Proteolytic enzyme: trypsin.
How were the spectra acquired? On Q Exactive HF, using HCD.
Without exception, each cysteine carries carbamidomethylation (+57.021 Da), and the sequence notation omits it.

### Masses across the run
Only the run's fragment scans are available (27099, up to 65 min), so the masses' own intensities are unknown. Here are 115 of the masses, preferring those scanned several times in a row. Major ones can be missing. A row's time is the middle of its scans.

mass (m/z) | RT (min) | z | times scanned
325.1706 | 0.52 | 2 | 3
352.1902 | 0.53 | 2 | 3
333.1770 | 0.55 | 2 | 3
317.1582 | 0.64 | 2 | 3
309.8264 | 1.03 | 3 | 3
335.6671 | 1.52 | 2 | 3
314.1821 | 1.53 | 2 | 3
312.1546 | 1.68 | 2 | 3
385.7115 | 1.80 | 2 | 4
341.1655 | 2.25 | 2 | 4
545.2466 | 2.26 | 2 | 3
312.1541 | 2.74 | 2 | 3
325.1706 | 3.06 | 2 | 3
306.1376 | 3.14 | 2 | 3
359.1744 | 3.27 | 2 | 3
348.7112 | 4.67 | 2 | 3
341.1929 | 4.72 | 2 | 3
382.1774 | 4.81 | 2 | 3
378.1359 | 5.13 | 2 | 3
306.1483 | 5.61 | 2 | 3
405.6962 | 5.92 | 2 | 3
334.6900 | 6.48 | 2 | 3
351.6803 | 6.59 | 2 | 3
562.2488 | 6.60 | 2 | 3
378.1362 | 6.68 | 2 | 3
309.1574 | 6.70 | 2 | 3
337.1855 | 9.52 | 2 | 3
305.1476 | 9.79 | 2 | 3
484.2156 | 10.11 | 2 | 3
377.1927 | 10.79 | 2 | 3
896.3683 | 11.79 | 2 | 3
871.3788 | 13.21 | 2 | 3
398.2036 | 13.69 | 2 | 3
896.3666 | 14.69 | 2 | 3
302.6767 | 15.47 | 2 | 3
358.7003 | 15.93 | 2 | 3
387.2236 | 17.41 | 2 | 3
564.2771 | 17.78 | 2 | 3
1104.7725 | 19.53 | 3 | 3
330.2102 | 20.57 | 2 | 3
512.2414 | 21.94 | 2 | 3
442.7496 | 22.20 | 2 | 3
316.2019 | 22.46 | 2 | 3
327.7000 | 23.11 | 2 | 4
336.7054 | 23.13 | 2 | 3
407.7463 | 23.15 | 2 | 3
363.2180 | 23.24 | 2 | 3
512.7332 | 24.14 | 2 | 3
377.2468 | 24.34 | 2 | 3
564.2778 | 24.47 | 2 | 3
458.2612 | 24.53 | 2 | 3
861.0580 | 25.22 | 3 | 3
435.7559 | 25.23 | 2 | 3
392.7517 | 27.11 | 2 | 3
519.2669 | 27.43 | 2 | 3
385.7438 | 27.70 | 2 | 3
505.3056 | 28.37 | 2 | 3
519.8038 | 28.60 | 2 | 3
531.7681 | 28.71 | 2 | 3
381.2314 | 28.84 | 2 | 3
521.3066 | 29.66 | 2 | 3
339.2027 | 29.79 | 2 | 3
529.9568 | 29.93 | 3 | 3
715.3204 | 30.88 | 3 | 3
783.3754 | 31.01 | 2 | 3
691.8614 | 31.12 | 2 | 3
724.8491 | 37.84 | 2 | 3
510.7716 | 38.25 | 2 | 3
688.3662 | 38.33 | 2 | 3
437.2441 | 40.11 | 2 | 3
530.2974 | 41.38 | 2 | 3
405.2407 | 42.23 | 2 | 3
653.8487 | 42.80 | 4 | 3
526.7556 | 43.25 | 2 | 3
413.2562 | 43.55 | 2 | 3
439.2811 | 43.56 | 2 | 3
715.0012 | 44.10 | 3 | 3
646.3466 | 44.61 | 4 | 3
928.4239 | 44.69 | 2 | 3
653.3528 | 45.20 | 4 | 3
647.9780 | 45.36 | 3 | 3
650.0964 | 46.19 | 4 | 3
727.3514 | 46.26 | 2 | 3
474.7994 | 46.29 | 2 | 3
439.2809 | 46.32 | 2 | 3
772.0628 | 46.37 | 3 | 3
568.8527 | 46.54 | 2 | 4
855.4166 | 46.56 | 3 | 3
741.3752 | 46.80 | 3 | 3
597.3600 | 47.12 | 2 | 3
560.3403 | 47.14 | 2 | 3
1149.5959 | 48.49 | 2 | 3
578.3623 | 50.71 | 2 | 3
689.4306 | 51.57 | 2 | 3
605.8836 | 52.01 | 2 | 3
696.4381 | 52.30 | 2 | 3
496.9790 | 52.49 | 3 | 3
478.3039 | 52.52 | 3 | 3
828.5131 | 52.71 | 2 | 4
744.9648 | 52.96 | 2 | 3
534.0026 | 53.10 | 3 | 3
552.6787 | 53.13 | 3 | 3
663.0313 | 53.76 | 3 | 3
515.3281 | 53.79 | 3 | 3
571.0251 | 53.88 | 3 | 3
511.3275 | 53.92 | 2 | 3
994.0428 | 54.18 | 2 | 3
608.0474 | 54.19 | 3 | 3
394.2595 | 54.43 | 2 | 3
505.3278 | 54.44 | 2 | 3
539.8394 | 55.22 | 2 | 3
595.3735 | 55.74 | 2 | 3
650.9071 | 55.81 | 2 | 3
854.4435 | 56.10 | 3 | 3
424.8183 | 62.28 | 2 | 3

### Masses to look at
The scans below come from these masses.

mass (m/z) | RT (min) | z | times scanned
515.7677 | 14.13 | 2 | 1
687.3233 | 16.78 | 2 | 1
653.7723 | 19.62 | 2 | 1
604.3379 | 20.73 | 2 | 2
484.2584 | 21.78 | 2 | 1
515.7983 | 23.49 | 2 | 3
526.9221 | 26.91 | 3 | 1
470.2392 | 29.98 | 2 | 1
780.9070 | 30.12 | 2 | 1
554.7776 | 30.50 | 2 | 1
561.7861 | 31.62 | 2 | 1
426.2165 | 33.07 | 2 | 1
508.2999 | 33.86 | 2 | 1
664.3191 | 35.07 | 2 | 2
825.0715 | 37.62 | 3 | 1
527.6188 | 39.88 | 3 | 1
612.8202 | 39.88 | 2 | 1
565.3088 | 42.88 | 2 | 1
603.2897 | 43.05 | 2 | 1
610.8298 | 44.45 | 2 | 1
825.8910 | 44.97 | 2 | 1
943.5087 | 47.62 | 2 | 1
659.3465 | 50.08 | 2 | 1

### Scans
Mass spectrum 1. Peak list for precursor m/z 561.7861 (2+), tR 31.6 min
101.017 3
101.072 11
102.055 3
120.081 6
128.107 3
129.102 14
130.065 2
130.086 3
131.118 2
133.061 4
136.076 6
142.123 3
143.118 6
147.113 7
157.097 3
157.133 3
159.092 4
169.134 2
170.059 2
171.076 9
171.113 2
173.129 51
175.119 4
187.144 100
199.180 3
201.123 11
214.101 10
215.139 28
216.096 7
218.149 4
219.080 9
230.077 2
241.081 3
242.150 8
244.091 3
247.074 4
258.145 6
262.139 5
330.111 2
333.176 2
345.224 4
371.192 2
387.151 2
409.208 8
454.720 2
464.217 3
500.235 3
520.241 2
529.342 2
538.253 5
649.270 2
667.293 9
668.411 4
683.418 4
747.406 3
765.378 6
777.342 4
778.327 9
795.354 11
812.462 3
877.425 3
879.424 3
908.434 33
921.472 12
Peak identities: y1 (147.113) | y2 (262.139) | y3 (409.208) | y4 (538.253) | y5 (667.293) | y6 (795.354) | y7 (908.434) | y7^2 (454.720) | b2 (215.139) | y1-H2O (129.102) | y1-NH3 (130.086) | y4-H2O (520.241) | y6-H2O (777.342) | y6-NH3 (778.327) | a2 (187.144) | internal IQ (242.150) | internal IQE (371.192) | internal QEE (387.151) | internal IQEE (500.235) | Imm-Q (101.072) | Imm-E (102.055) | Imm-F (120.081)
Match: TIIQEEFDK
Estimated confidence: high

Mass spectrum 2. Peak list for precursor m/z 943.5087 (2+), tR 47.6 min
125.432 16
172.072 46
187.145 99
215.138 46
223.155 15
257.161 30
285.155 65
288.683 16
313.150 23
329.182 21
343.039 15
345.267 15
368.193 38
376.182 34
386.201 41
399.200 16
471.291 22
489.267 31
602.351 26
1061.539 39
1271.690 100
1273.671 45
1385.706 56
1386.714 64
Peak identities: y3 (376.182) | y4 (489.267) | y5 (602.351) | y10 (1061.539) | y12 (1271.690) | y13 (1385.706) | b2 (215.138) | b3 (329.182) | b4 (386.201) | b4-H2O (368.193) | a2 (187.145) | internal NG (172.072) | internal ING (285.155) | internal NGIN (399.200) | y13 M+1 (1386.714)
Match: TINGINPISSGDILLNDK at M+2
Estimated confidence: high

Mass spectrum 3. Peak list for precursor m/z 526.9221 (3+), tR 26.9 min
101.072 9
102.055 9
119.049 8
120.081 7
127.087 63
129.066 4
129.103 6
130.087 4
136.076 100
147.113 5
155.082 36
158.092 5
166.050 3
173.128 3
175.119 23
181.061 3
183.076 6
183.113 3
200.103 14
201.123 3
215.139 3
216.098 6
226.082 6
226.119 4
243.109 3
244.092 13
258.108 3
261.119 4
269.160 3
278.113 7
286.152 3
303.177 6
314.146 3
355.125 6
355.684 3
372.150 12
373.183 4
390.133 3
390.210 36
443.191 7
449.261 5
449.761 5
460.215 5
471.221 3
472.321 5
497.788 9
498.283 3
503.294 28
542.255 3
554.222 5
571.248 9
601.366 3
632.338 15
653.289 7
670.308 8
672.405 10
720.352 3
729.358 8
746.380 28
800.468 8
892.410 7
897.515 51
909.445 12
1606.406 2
Peak identities: y1 (175.119) | y2 (303.177) | y3 (390.210) | y4 (503.294) | y5 (632.338) | y6 (746.380) | y7 (909.445) | b2 (200.103) | b3 (314.146) | b4 (443.191) | b5 (571.248) | y1-NH3 (158.092) | y3-NH3 (373.183) | y6-NH3 (729.358) | y7-NH3 (892.410) | b2-NH3 (183.076) | b5-NH3 (554.222) | b6-NH3 (653.289) | a3 (286.152) | internal LS-CO (173.128) | internal LS-H2O (183.113) | internal LS (201.123) | internal SQ (216.098) | internal NE-H2O (226.082) | internal QN (243.109) | internal NE (244.092) | internal EQ (258.108) | internal YN (278.113) | internal QNE (372.150) | internal NEQV (471.221) | Imm-Q (101.072) | Imm-E (102.055) | Imm-Y (136.076)
Match: AQNEQVYNELSQR
Estimated confidence: high

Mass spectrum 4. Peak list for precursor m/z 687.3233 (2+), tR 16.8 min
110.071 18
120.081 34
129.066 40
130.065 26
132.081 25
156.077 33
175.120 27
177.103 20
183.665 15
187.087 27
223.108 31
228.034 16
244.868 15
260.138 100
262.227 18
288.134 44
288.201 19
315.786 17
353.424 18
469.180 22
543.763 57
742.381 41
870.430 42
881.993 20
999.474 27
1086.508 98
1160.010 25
Peak identities: y1 (175.120) | y2 (288.201) | y6 (742.381) | y8 (870.430) | y9 (999.474) | y10 (1086.508) | y10^2 (543.763) | b2 (288.134) | a2 (260.138) | internal GA (129.066) | Imm-H (110.071)
Match: TWSEGAHSTEIR
Estimated confidence: high

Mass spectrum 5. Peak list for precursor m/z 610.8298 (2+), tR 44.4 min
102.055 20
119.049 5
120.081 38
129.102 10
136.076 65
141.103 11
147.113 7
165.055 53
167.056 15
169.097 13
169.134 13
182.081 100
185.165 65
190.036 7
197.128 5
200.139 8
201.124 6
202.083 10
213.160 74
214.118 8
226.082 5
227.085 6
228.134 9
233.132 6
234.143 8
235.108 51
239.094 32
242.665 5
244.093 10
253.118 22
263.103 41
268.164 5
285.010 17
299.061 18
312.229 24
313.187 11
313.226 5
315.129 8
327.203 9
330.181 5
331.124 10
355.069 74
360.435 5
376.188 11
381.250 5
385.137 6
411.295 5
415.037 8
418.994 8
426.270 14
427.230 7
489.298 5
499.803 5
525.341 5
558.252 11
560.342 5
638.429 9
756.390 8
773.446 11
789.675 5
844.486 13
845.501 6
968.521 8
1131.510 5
Peak identities: y1 (182.081) | y2 (253.118) | b2 (213.160) | b3 (312.229) | b4 (411.295) | b5 (525.341) | b6 (638.429) | y2-H2O (235.108) | a2 (185.165) | internal VVN (313.187) | internal NEA (315.129) | internal VNL (327.203) | internal SNE (331.124) | internal IVVN (426.270) | Imm-E (102.055) | Imm-Y (136.076)
Match: VIVVNLSNEAY
Estimated confidence: high

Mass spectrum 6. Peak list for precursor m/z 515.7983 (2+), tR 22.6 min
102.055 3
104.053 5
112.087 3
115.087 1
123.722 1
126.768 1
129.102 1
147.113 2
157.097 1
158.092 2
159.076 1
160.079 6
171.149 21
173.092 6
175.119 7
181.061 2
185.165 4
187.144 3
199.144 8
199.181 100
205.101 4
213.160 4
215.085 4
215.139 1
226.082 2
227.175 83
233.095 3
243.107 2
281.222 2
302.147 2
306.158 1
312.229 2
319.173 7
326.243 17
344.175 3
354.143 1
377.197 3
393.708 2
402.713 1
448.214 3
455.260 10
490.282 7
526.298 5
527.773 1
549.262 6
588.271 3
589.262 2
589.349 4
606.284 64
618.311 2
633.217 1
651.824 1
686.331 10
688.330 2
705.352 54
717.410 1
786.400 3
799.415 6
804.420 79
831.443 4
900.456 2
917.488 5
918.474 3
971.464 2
Peak identities: y1 (175.119) | y3 (319.173) | y4 (448.214) | y5 (549.262) | y6 (606.284) | y7 (705.352) | y8 (804.420) | y8^2 (402.713) | b2 (227.175) | b3 (326.243) | y1-NH3 (158.092) | y3-NH3 (302.147) | y6-H2O (588.271) | y6-NH3 (589.262) | y7-NH3 (688.330) | y7-H2O^2 (344.175) | y8-H2O^2 (393.708) | a2 (199.181) | internal VG-CO (129.102) | internal VG (157.097) | internal GT (159.076) | internal VV-CO (171.149) | internal IV-CO (185.165) | internal VV (199.144) | internal IV (213.160) | internal IVV (312.229) | Imm-E (102.055) | Imm-R-NH3 (112.087)
Match: LIVVGTESGR
Estimated confidence: high
Further peaks fit a co-eluting peptide: MTLCAPGGPK/2 at m/z 516.26, with y1 (147.113) | b2 (233.095) | y5 (455.260) | y6 (526.298) | y7 (686.331) | y8 (799.415) | y9 (900.456)

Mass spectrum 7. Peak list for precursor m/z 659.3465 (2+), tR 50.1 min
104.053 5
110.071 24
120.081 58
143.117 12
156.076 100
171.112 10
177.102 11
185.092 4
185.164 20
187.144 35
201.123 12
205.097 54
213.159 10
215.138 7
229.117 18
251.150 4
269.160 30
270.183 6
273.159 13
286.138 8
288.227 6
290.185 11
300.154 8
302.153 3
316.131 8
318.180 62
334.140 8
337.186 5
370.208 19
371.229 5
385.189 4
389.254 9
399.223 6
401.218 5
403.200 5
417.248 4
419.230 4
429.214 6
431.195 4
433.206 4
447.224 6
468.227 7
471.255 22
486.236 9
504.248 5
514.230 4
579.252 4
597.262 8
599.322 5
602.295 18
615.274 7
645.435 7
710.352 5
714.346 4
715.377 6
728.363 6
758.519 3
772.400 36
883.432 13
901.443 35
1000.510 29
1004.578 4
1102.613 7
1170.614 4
Peak identities: y1 (156.076) | y2 (269.160) | y3 (370.208) | y4 (471.255) | y5 (602.295) | y6 (715.377) | y7 (772.400) | y8 (901.443) | y9 (1000.510) | y11 (1170.614) | b2 (205.097) | b3 (318.180) | b4 (417.248) | y2-H2O (251.150) | y8-H2O (883.432) | a2 (177.102) | a3 (290.185) | a4 (389.254) | internal GI-CO (143.117) | internal GI (171.112) | internal IV-CO (185.164) | internal TI-CO (187.144) | internal VE-CO (201.123) | internal IV (213.159) | internal TI (215.138) | internal VE (229.117) | internal GIV (270.183) | internal VEG (286.138) | internal EGL (300.154) | internal GLM (302.153) | internal MTT-H2O (316.131) | internal MTT (334.140) | internal GIVE (399.223) | internal GLMT (403.200) | internal EGLM (431.195) | internal LMTT (447.224) | Imm-M (104.053) | Imm-H (110.071) | Imm-F (120.081)
Match: FGIVEGLMTTIH
Estimated confidence: high

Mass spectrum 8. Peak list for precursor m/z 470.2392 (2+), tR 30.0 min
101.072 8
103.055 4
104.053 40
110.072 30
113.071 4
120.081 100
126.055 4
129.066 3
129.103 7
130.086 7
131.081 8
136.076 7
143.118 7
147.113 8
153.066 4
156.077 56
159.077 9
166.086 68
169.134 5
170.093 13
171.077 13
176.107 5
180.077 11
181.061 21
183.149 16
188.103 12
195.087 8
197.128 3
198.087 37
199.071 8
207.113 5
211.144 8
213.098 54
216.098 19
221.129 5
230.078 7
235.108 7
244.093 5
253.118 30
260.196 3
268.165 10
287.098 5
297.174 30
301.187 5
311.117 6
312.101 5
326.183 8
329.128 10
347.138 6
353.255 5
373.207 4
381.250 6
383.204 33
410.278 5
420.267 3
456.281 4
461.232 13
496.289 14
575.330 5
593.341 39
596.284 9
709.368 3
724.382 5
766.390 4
Peak identities: y1 (156.077) | y2 (213.098) | y3 (326.183) | y4 (383.204) | y5 (496.289) | y6 (593.341) | y6^2 (297.174) | y7 (724.382) | b2 (216.098) | b3 (347.138) | y2-H2O (195.087) | b2-H2O (198.087) | b2-NH3 (199.071) | b3-H2O (329.128) | b6-H2O (596.284) | b7-H2O (709.368) | b8-H2O (766.390) | a1 (101.072) | a2 (188.103) | precursor-H2O^2 (461.232) | internal PL-CO (183.149) | internal PL (211.144) | internal PLG (268.165) | internal PLGL (381.250) | Imm-M (104.053) | Imm-H (110.072)
Match: QSMPLGLGH
Estimated confidence: high

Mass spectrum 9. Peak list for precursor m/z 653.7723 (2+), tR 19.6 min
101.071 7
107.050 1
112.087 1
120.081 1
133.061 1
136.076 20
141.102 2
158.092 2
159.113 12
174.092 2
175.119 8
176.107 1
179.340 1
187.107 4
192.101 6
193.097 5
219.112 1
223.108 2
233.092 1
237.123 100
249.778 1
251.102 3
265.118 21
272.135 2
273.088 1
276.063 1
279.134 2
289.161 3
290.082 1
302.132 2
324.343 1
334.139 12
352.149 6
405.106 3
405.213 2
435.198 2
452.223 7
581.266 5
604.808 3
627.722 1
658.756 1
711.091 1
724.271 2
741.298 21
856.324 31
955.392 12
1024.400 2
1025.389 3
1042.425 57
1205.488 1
Peak identities: y1 (175.119) | y2 (289.161) | y3 (452.223) | y4 (581.266) | y5 (741.298) | y6 (856.324) | y7 (955.392) | y8 (1042.425) | y9 (1205.488) | b2 (265.118) | b3 (352.149) | y1-NH3 (158.092) | y2-NH3 (272.135) | y3-NH3 (435.198) | y5-NH3 (724.271) | y8-NH3 (1025.389) | b3-H2O (334.139) | a2 (237.123) | internal SV-CO (159.113) | internal SV (187.107) | internal YS-CO (223.108) | internal YS-H2O (233.092) | internal YS (251.102) | internal DC (276.063) | internal CE (290.082) | internal SVD (302.132) | internal DCE (405.106) | Imm-R-NH3 (112.087) | Imm-Y (136.076)
Match: TYSVDCEYNR
Estimated confidence: high

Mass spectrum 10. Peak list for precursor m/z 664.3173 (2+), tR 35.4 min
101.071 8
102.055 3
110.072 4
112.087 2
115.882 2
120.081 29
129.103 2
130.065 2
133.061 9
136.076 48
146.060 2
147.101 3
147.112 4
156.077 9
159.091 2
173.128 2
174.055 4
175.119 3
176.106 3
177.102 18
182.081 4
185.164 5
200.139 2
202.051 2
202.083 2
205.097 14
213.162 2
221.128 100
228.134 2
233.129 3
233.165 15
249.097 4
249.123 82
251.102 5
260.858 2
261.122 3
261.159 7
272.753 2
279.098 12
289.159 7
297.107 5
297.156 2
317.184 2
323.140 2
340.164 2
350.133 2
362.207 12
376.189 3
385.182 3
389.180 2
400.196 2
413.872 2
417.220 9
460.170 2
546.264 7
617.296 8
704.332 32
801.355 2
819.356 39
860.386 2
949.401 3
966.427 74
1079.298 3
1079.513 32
Peak identities: y1 (175.119) | y3 (289.159) | y4 (417.220) | y5 (546.264) | y6 (617.296) | y7 (704.332) | y8 (819.356) | y9 (966.427) | y10 (1079.513) | b2 (249.123) | b3 (362.207) | y4-NH3 (400.196) | y8-H2O (801.355) | y9-NH3 (949.401) | a2 (221.128) | internal FI-CO (233.165) | internal FI (261.159) | internal FDS (350.133) | internal IFD (376.189) | Imm-Q (101.071) | Imm-E (102.055) | Imm-R-NH3 (112.087) | Imm-F (120.081)
Match: TFIFDSAEQGGR
Estimated confidence: high

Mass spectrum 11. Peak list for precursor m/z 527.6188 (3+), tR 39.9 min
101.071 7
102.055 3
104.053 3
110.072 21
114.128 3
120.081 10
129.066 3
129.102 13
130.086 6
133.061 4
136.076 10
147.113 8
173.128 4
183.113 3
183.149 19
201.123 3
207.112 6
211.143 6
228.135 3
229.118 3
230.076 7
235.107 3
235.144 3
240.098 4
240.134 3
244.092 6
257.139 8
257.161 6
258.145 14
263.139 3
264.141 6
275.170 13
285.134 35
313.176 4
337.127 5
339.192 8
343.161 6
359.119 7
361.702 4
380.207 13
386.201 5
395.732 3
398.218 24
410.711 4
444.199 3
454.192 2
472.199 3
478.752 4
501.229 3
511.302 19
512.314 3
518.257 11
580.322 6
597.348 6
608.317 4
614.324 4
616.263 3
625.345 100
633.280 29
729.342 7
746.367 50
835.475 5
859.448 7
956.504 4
Peak identities: y1 (147.113) | y2 (275.170) | y4 (518.257) | y5 (633.280) | y6 (746.367) | y7 (859.448) | y8 (956.504) | y8^2 (478.752) | b2 (285.134) | b3 (398.218) | b4 (511.302) | b5 (625.345) | b5^2 (313.176) | b6^2 (361.702) | b7 (835.475) | y1-H2O (129.102) | y1-NH3 (130.086) | y2-H2O (257.161) | y2-NH3 (258.145) | y3-H2O (386.201) | y4-NH3 (501.229) | y5-NH3 (616.263) | y6-NH3 (729.342) | b3-H2O (380.207) | b5-NH3 (608.317) | a2 (257.139) | a5 (597.348) | internal PL-CO (183.149) | internal ID-CO (201.123) | internal PL (211.143) | internal LN (228.135) | internal ID (229.118) | internal DN (230.076) | internal NE (244.092) | internal IDN (343.161) | internal DNE (359.119) | internal IDNE (472.199) | Imm-Q (101.071) | Imm-E (102.055) | Imm-H (110.072) | Imm-F (120.081)
Match: HFILNPLIDNEQK
Estimated confidence: high

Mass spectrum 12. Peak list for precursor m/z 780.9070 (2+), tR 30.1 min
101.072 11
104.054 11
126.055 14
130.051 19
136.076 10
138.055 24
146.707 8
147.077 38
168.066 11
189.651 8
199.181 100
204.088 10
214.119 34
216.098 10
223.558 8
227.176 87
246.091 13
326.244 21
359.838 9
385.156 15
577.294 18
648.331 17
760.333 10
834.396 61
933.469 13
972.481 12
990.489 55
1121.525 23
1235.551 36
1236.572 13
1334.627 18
Peak identities: y5 (577.294) | y6 (648.331) | y8 (834.396) | y9 (933.469) | y10 (990.489) | y11 (1121.525) | y13 (1334.627) | b2 (227.176) | b3 (326.244) | y10-H2O (972.481) | a2 (199.181) | internal VN (214.119) | internal NM (246.091) | Imm-Q (101.072) | Imm-M (104.054)
Match: IIVNMGVGEATQNSK
Estimated confidence: high

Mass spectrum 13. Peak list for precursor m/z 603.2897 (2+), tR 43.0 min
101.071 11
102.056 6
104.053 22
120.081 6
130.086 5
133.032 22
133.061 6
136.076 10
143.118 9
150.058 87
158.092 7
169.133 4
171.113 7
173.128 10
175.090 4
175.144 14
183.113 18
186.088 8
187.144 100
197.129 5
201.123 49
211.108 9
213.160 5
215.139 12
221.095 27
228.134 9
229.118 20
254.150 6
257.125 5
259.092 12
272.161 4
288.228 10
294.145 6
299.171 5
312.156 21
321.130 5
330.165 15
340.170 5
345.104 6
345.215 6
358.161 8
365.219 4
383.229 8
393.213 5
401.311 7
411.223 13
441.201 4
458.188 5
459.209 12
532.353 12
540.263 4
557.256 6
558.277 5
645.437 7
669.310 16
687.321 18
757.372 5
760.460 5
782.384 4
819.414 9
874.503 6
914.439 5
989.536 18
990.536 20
Peak identities: y1 (150.058) | y2 (221.095) | b2 (229.118) | b3 (330.165) | b5 (558.277) | b6 (687.321) | b8 (914.439) | b2-H2O (211.108) | b3-H2O (312.156) | b4-H2O (411.223) | b5-H2O (540.263) | b6-H2O (669.310) | b7-H2O (782.384) | a1 (102.056) | a2 (201.123) | internal NAA (257.125) | internal INA (299.171) | internal VEE (358.161) | internal TVEE (459.209) | Imm-M (104.053)
Match: EVTVEEINAAM
Estimated confidence: high

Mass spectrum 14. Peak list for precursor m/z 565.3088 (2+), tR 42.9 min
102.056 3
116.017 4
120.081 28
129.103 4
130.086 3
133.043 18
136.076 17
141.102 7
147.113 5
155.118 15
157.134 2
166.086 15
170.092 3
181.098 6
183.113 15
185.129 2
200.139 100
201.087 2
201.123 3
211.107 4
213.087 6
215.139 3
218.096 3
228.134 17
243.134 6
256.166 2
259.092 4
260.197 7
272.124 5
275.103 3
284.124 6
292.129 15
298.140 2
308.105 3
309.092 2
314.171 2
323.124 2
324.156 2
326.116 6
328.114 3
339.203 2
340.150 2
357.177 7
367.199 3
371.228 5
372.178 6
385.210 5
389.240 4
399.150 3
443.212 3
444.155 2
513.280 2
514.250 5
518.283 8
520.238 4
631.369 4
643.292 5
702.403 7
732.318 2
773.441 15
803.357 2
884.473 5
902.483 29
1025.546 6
Peak identities: y1 (147.113) | y2 (260.197) | y3 (389.240) | y4 (518.283) | y5 (631.369) | y6 (702.403) | y7 (773.441) | y8 (902.483) | b2 (228.134) | b3 (357.177) | y1-H2O (129.103) | y1-NH3 (130.086) | y3-H2O (371.228) | y8-H2O (884.473) | b2-NH3 (211.107) | b3-NH3 (340.150) | a2 (200.139) | internal AI-CO (157.134) | internal AI (185.129) | internal EA (201.087) | internal IE-CO (215.139) | internal IE (243.134) | internal AAI (256.166) | internal EE (259.092) | internal EAA (272.124) | internal IEA (314.171) | internal IEE (372.178) | internal IEAA (385.210) | internal AIEE (443.212) | Imm-E (102.056)
Match: NIEAAIEELK
Estimated confidence: high

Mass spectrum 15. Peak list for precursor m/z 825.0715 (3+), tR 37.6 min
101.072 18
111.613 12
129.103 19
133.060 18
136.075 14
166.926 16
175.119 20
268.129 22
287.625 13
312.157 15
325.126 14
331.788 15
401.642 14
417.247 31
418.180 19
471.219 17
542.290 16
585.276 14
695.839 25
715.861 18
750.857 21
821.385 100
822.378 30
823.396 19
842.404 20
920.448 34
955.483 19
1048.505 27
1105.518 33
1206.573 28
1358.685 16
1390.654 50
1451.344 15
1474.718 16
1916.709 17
Peak identities: y1 (175.119) | y3 (417.247) | y7 (821.385) | y8 (920.448) | y10 (1048.505) | y11 (1105.518) | y12 (1206.573) | y14 (1390.654) | y14^2 (695.839) | b3 (418.180) | b7 (842.404) | b8 (955.483) | y15-H2O^2 (750.857) | internal PDV (312.157) | internal PSTGGA (471.219) | Imm-Q (101.072)
Match: EKCPDVIIQPSTGGAVGMTDLER
Estimated confidence: high

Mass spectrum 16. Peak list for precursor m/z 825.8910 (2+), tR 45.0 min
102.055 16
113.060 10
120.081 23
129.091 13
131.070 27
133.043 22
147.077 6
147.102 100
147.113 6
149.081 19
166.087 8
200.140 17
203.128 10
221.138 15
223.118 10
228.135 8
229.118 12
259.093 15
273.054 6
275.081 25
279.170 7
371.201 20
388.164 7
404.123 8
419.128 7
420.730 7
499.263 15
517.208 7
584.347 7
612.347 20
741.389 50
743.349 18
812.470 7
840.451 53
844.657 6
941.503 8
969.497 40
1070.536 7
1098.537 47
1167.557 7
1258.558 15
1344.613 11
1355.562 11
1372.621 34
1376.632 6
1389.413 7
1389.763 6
Peak identities: y1 (166.087) | y2 (279.170) | b3 (371.201) | b4 (499.263) | b5 (612.347) | b6 (741.389) | b7 (840.451) | b7^2 (420.730) | b8 (969.497) | b9 (1098.537) | b10 (1258.558) | b11 (1372.621) | b12^2 (743.349) | b11-NH3 (1355.562) | a5 (584.347) | a8 (941.503) | a11 (1344.613) | internal NL-CO (200.140) | internal NL (228.135) | internal EV (229.118) | internal EE (259.093) | internal CN (275.081) | internal CNL (388.164) | internal ECN (404.123) | internal ECNL (517.208) | Imm-E (102.055) | Imm-F (120.081) | Imm-C(cam) (133.043)
Match: RVDQIEVEECNLF
Estimated confidence: high

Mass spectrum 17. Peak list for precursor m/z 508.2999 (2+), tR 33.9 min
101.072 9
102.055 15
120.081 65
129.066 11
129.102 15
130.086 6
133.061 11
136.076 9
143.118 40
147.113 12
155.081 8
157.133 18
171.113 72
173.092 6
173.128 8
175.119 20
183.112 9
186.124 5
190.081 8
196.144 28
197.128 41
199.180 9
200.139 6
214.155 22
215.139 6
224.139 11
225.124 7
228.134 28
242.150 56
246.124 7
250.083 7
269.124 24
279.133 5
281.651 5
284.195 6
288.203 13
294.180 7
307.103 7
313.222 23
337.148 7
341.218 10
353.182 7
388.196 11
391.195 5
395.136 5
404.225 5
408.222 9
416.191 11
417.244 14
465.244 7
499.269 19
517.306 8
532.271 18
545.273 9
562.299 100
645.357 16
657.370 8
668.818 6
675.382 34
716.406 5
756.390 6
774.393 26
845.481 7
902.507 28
Peak identities: y1 (147.113) | y2 (294.180) | y3 (408.222) | y4 (465.244) | y5 (562.299) | y5^2 (281.651) | y6 (675.382) | y8 (845.481) | y9 (902.507) | b2 (171.113) | b3 (242.150) | b4 (341.218) | y1-H2O (129.102) | y1-NH3 (130.086) | y3-NH3 (391.195) | y5-NH3 (545.273) | b3-H2O (224.139) | a2 (143.118) | a3 (214.155) | a4 (313.222) | internal GA-CO (101.072) | internal GA (129.066) | internal PG (155.081) | internal GAV (228.134) | internal PGN (269.124) | internal AVL (284.195) | internal PGNF (416.191) | Imm-F (120.081)
Match: IGAVLPGNFK
Estimated confidence: high
Further peaks fit a co-eluting peptide: QIELDELR/2 at m/z 508.28, with y1 (175.119) | y2 (288.203) | y3 (417.244) | y4 (532.271) | y5 (645.357) | y6 (774.393)

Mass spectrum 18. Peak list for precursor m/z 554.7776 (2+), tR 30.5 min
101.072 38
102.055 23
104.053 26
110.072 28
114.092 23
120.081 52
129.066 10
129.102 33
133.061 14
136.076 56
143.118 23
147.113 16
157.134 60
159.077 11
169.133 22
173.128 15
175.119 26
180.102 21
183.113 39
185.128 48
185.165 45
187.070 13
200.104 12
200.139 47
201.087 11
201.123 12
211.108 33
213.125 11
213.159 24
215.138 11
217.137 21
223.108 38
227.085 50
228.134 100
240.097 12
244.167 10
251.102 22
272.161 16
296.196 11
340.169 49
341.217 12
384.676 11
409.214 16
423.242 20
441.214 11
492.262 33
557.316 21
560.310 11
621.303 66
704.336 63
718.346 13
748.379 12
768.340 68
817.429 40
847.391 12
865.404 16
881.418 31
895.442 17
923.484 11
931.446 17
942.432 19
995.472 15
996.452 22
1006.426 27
Peak identities: y1 (175.119) | y4 (492.262) | y5 (621.303) | y6 (768.340) | y6^2 (384.676) | y7 (881.418) | y7^2 (441.214) | y8 (995.472) | b2 (228.134) | b3 (341.217) | b6 (704.336) | y7-CH4SO (817.429) | y7-CH4SO^2 (409.214) | b2-NH3 (211.108) | a2 (200.139) | Imm-E (102.055) | Imm-M (104.053)
Match: LNIM[+15.9949]ESVMR
Estimated confidence: high

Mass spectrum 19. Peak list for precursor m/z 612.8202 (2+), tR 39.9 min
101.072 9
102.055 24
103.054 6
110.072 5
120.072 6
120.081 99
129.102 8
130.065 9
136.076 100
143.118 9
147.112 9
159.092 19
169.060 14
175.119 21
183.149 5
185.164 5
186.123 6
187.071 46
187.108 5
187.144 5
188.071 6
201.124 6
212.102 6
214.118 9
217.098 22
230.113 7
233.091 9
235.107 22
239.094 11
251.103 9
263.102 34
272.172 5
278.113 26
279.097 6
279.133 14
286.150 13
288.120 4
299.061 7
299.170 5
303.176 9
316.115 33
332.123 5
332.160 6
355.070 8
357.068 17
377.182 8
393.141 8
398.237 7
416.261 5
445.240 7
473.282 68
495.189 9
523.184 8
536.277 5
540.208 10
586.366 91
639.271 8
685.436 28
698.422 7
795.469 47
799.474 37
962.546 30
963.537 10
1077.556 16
Peak identities: y1 (175.119) | y2 (303.176) | y3 (416.261) | y4 (473.282) | y5 (586.366) | y6 (685.436) | y7 (799.474) | y8 (962.546) | y9 (1077.556) | b2 (263.102) | b4 (540.208) | b5 (639.271) | y2-NH3 (286.150) | b4-NH3 (523.184) | a2 (235.107) | internal NV-CO (186.123) | internal NV (214.118) | internal DY-CO (251.103) | internal YN (278.113) | internal DY (279.097) | internal GIQ (299.170) | internal YNV (377.182) | internal DYN (393.141) | Imm-Q (101.072) | Imm-F (120.081) | Imm-Y (136.076)
Match: FDYNVIGIQR
Estimated confidence: high

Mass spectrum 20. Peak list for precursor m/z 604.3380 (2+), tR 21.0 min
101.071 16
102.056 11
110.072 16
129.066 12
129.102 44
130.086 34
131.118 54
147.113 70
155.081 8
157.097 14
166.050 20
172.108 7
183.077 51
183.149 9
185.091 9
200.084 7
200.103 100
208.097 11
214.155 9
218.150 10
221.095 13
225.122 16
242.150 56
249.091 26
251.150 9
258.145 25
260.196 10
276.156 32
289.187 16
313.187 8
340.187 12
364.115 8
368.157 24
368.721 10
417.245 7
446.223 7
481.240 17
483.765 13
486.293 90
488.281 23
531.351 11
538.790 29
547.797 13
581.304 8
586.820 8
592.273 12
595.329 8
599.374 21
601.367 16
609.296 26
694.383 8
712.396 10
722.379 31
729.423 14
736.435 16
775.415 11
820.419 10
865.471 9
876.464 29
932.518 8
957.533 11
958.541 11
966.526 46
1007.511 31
Peak identities: y1 (147.113) | y2 (276.156) | y4 (486.293) | y5 (599.374) | y6 (736.435) | y6^2 (368.721) | y7 (865.471) | y8 (966.526) | y8^2 (483.765) | y9^2 (547.797) | b2 (242.150) | b5 (609.296) | b6 (722.379) | b8 (932.518) | y1-H2O (129.102) | y1-NH3 (130.086) | y2-H2O (258.145) | y9-H2O^2 (538.790) | b2-NH3 (225.122) | b5-NH3 (592.273) | a2 (214.155) | a5 (581.304) | a6 (694.383) | precursor-H2O^2 (595.329) | internal HL (251.150) | internal PIE (340.187) | internal TEH (368.157) | internal TEHL (481.240) | Imm-Q (101.071) | Imm-E (102.056) | Imm-H (110.072)
Match: IQTEHLPIEK
Estimated confidence: high

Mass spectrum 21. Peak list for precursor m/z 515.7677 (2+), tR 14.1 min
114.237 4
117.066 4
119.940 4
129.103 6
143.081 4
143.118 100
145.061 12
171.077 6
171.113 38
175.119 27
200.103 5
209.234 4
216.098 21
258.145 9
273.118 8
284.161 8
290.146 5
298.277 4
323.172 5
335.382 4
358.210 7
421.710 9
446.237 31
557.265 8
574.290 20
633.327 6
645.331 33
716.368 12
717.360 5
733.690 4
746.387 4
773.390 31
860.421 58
Peak identities: y1 (175.119) | y2 (290.146) | y4 (446.237) | y5 (574.290) | y6 (645.331) | y6^2 (323.172) | y7 (716.368) | y8 (773.390) | y9 (860.421) | b2 (171.113) | b3 (258.145) | y2-NH3 (273.118) | y5-NH3 (557.265) | y9-H2O^2 (421.710) | a2 (143.118) | internal SG-CO (117.066) | internal AA (143.081) | internal SG (145.061) | internal AQ (200.103) | internal SGA (216.098)
Match: GLSGAAQGVDR
Estimated confidence: high

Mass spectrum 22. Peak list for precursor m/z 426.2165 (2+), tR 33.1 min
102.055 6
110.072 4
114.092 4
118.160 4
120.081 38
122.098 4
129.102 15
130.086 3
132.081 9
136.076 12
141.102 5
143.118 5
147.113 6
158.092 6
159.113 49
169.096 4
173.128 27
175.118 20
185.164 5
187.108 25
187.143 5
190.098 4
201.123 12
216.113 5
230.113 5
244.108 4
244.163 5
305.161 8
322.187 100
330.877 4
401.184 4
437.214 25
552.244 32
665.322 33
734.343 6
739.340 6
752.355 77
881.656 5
Peak identities: y1 (175.118) | y2 (322.187) | y3 (437.214) | y4 (552.244) | y5 (665.322) | y6 (752.355) | b2 (187.108) | y1-NH3 (158.092) | y2-NH3 (305.161) | y6-H2O (734.343) | b2-H2O (169.096) | a2 (159.113) | internal SL-CO (173.128) | internal SL (201.123) | Imm-F (120.081)
Match: VSLDDFR
Estimated confidence: high

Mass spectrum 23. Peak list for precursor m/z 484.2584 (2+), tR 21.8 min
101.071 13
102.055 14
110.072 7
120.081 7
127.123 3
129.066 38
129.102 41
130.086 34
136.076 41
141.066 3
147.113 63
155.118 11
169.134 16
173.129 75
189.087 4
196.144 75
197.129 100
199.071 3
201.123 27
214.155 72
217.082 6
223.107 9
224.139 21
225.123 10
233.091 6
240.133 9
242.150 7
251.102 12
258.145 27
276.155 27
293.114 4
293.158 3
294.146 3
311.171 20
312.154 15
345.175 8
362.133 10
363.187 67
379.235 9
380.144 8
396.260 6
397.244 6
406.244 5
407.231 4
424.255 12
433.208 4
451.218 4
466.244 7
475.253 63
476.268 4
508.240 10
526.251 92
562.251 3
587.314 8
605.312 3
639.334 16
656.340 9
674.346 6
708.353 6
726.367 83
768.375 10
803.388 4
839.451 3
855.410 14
Peak identities: y1 (147.113) | y2 (276.155) | y3 (363.187) | y4 (526.251) | y5 (639.334) | y6 (726.367) | y7 (839.451) | b2 (242.150) | y1-H2O (129.102) | y1-NH3 (130.086) | y2-H2O (258.145) | y3-H2O (345.175) | y4-H2O (508.240) | y6-H2O (708.353) | b2-H2O (224.139) | b2-NH3 (225.123) | b3-H2O (311.171) | b3-NH3 (312.154) | b4-H2O (424.255) | b5-H2O (587.314) | b6-H2O (674.346) | b7-H2O (803.388) | a1 (101.071) | a2 (214.155) | precursor-H2O^2 (475.253) | internal IS-CO (173.129) | internal SE-CO (189.087) | internal SE-H2O (199.071) | internal IS (201.123) | internal SE (217.082) | internal YS-CO (223.107) | internal YS-H2O (233.091) | internal YS (251.102) | internal YSE-H2O (362.133) | internal YSE (380.144) | internal SIYS (451.218) | Imm-E (102.055) | Imm-Y (136.076)
Match: QISIYSEK
Estimated confidence: high

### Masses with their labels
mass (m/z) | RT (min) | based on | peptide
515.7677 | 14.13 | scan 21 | GLSGAAQGVDR
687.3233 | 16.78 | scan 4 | TWSEGAHSTEIR
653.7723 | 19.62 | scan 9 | TYSVDCEYNR
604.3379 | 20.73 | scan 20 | IQTEHLPIEK
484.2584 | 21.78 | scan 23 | QISIYSEK
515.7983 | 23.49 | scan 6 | LIVVGTESGR
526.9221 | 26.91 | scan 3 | AQNEQVYNELSQR
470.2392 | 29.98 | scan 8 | QSMPLGLGH
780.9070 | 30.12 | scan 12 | IIVNMGVGEATQNSK
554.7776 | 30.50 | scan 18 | LNIM[+15.9949]ESVMR
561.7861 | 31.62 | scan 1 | TIIQEEFDK
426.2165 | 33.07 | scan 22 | VSLDDFR
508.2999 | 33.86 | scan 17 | IGAVLPGNFK
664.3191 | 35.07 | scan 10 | TFIFDSAEQGGR
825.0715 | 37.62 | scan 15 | EKCPDVIIQPSTGGAVGMTDLER
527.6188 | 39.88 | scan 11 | HFILNPLIDNEQK
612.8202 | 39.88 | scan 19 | FDYNVIGIQR
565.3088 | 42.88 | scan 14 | NIEAAIEELK
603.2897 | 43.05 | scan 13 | EVTVEEINAAM
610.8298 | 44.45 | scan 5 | VIVVNLSNEAY
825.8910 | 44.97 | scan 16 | RVDQIEVEECNLF
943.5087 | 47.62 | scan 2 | TINGINPISSGDILLNDK at M+2
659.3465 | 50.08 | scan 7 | FGIVEGLMTTIH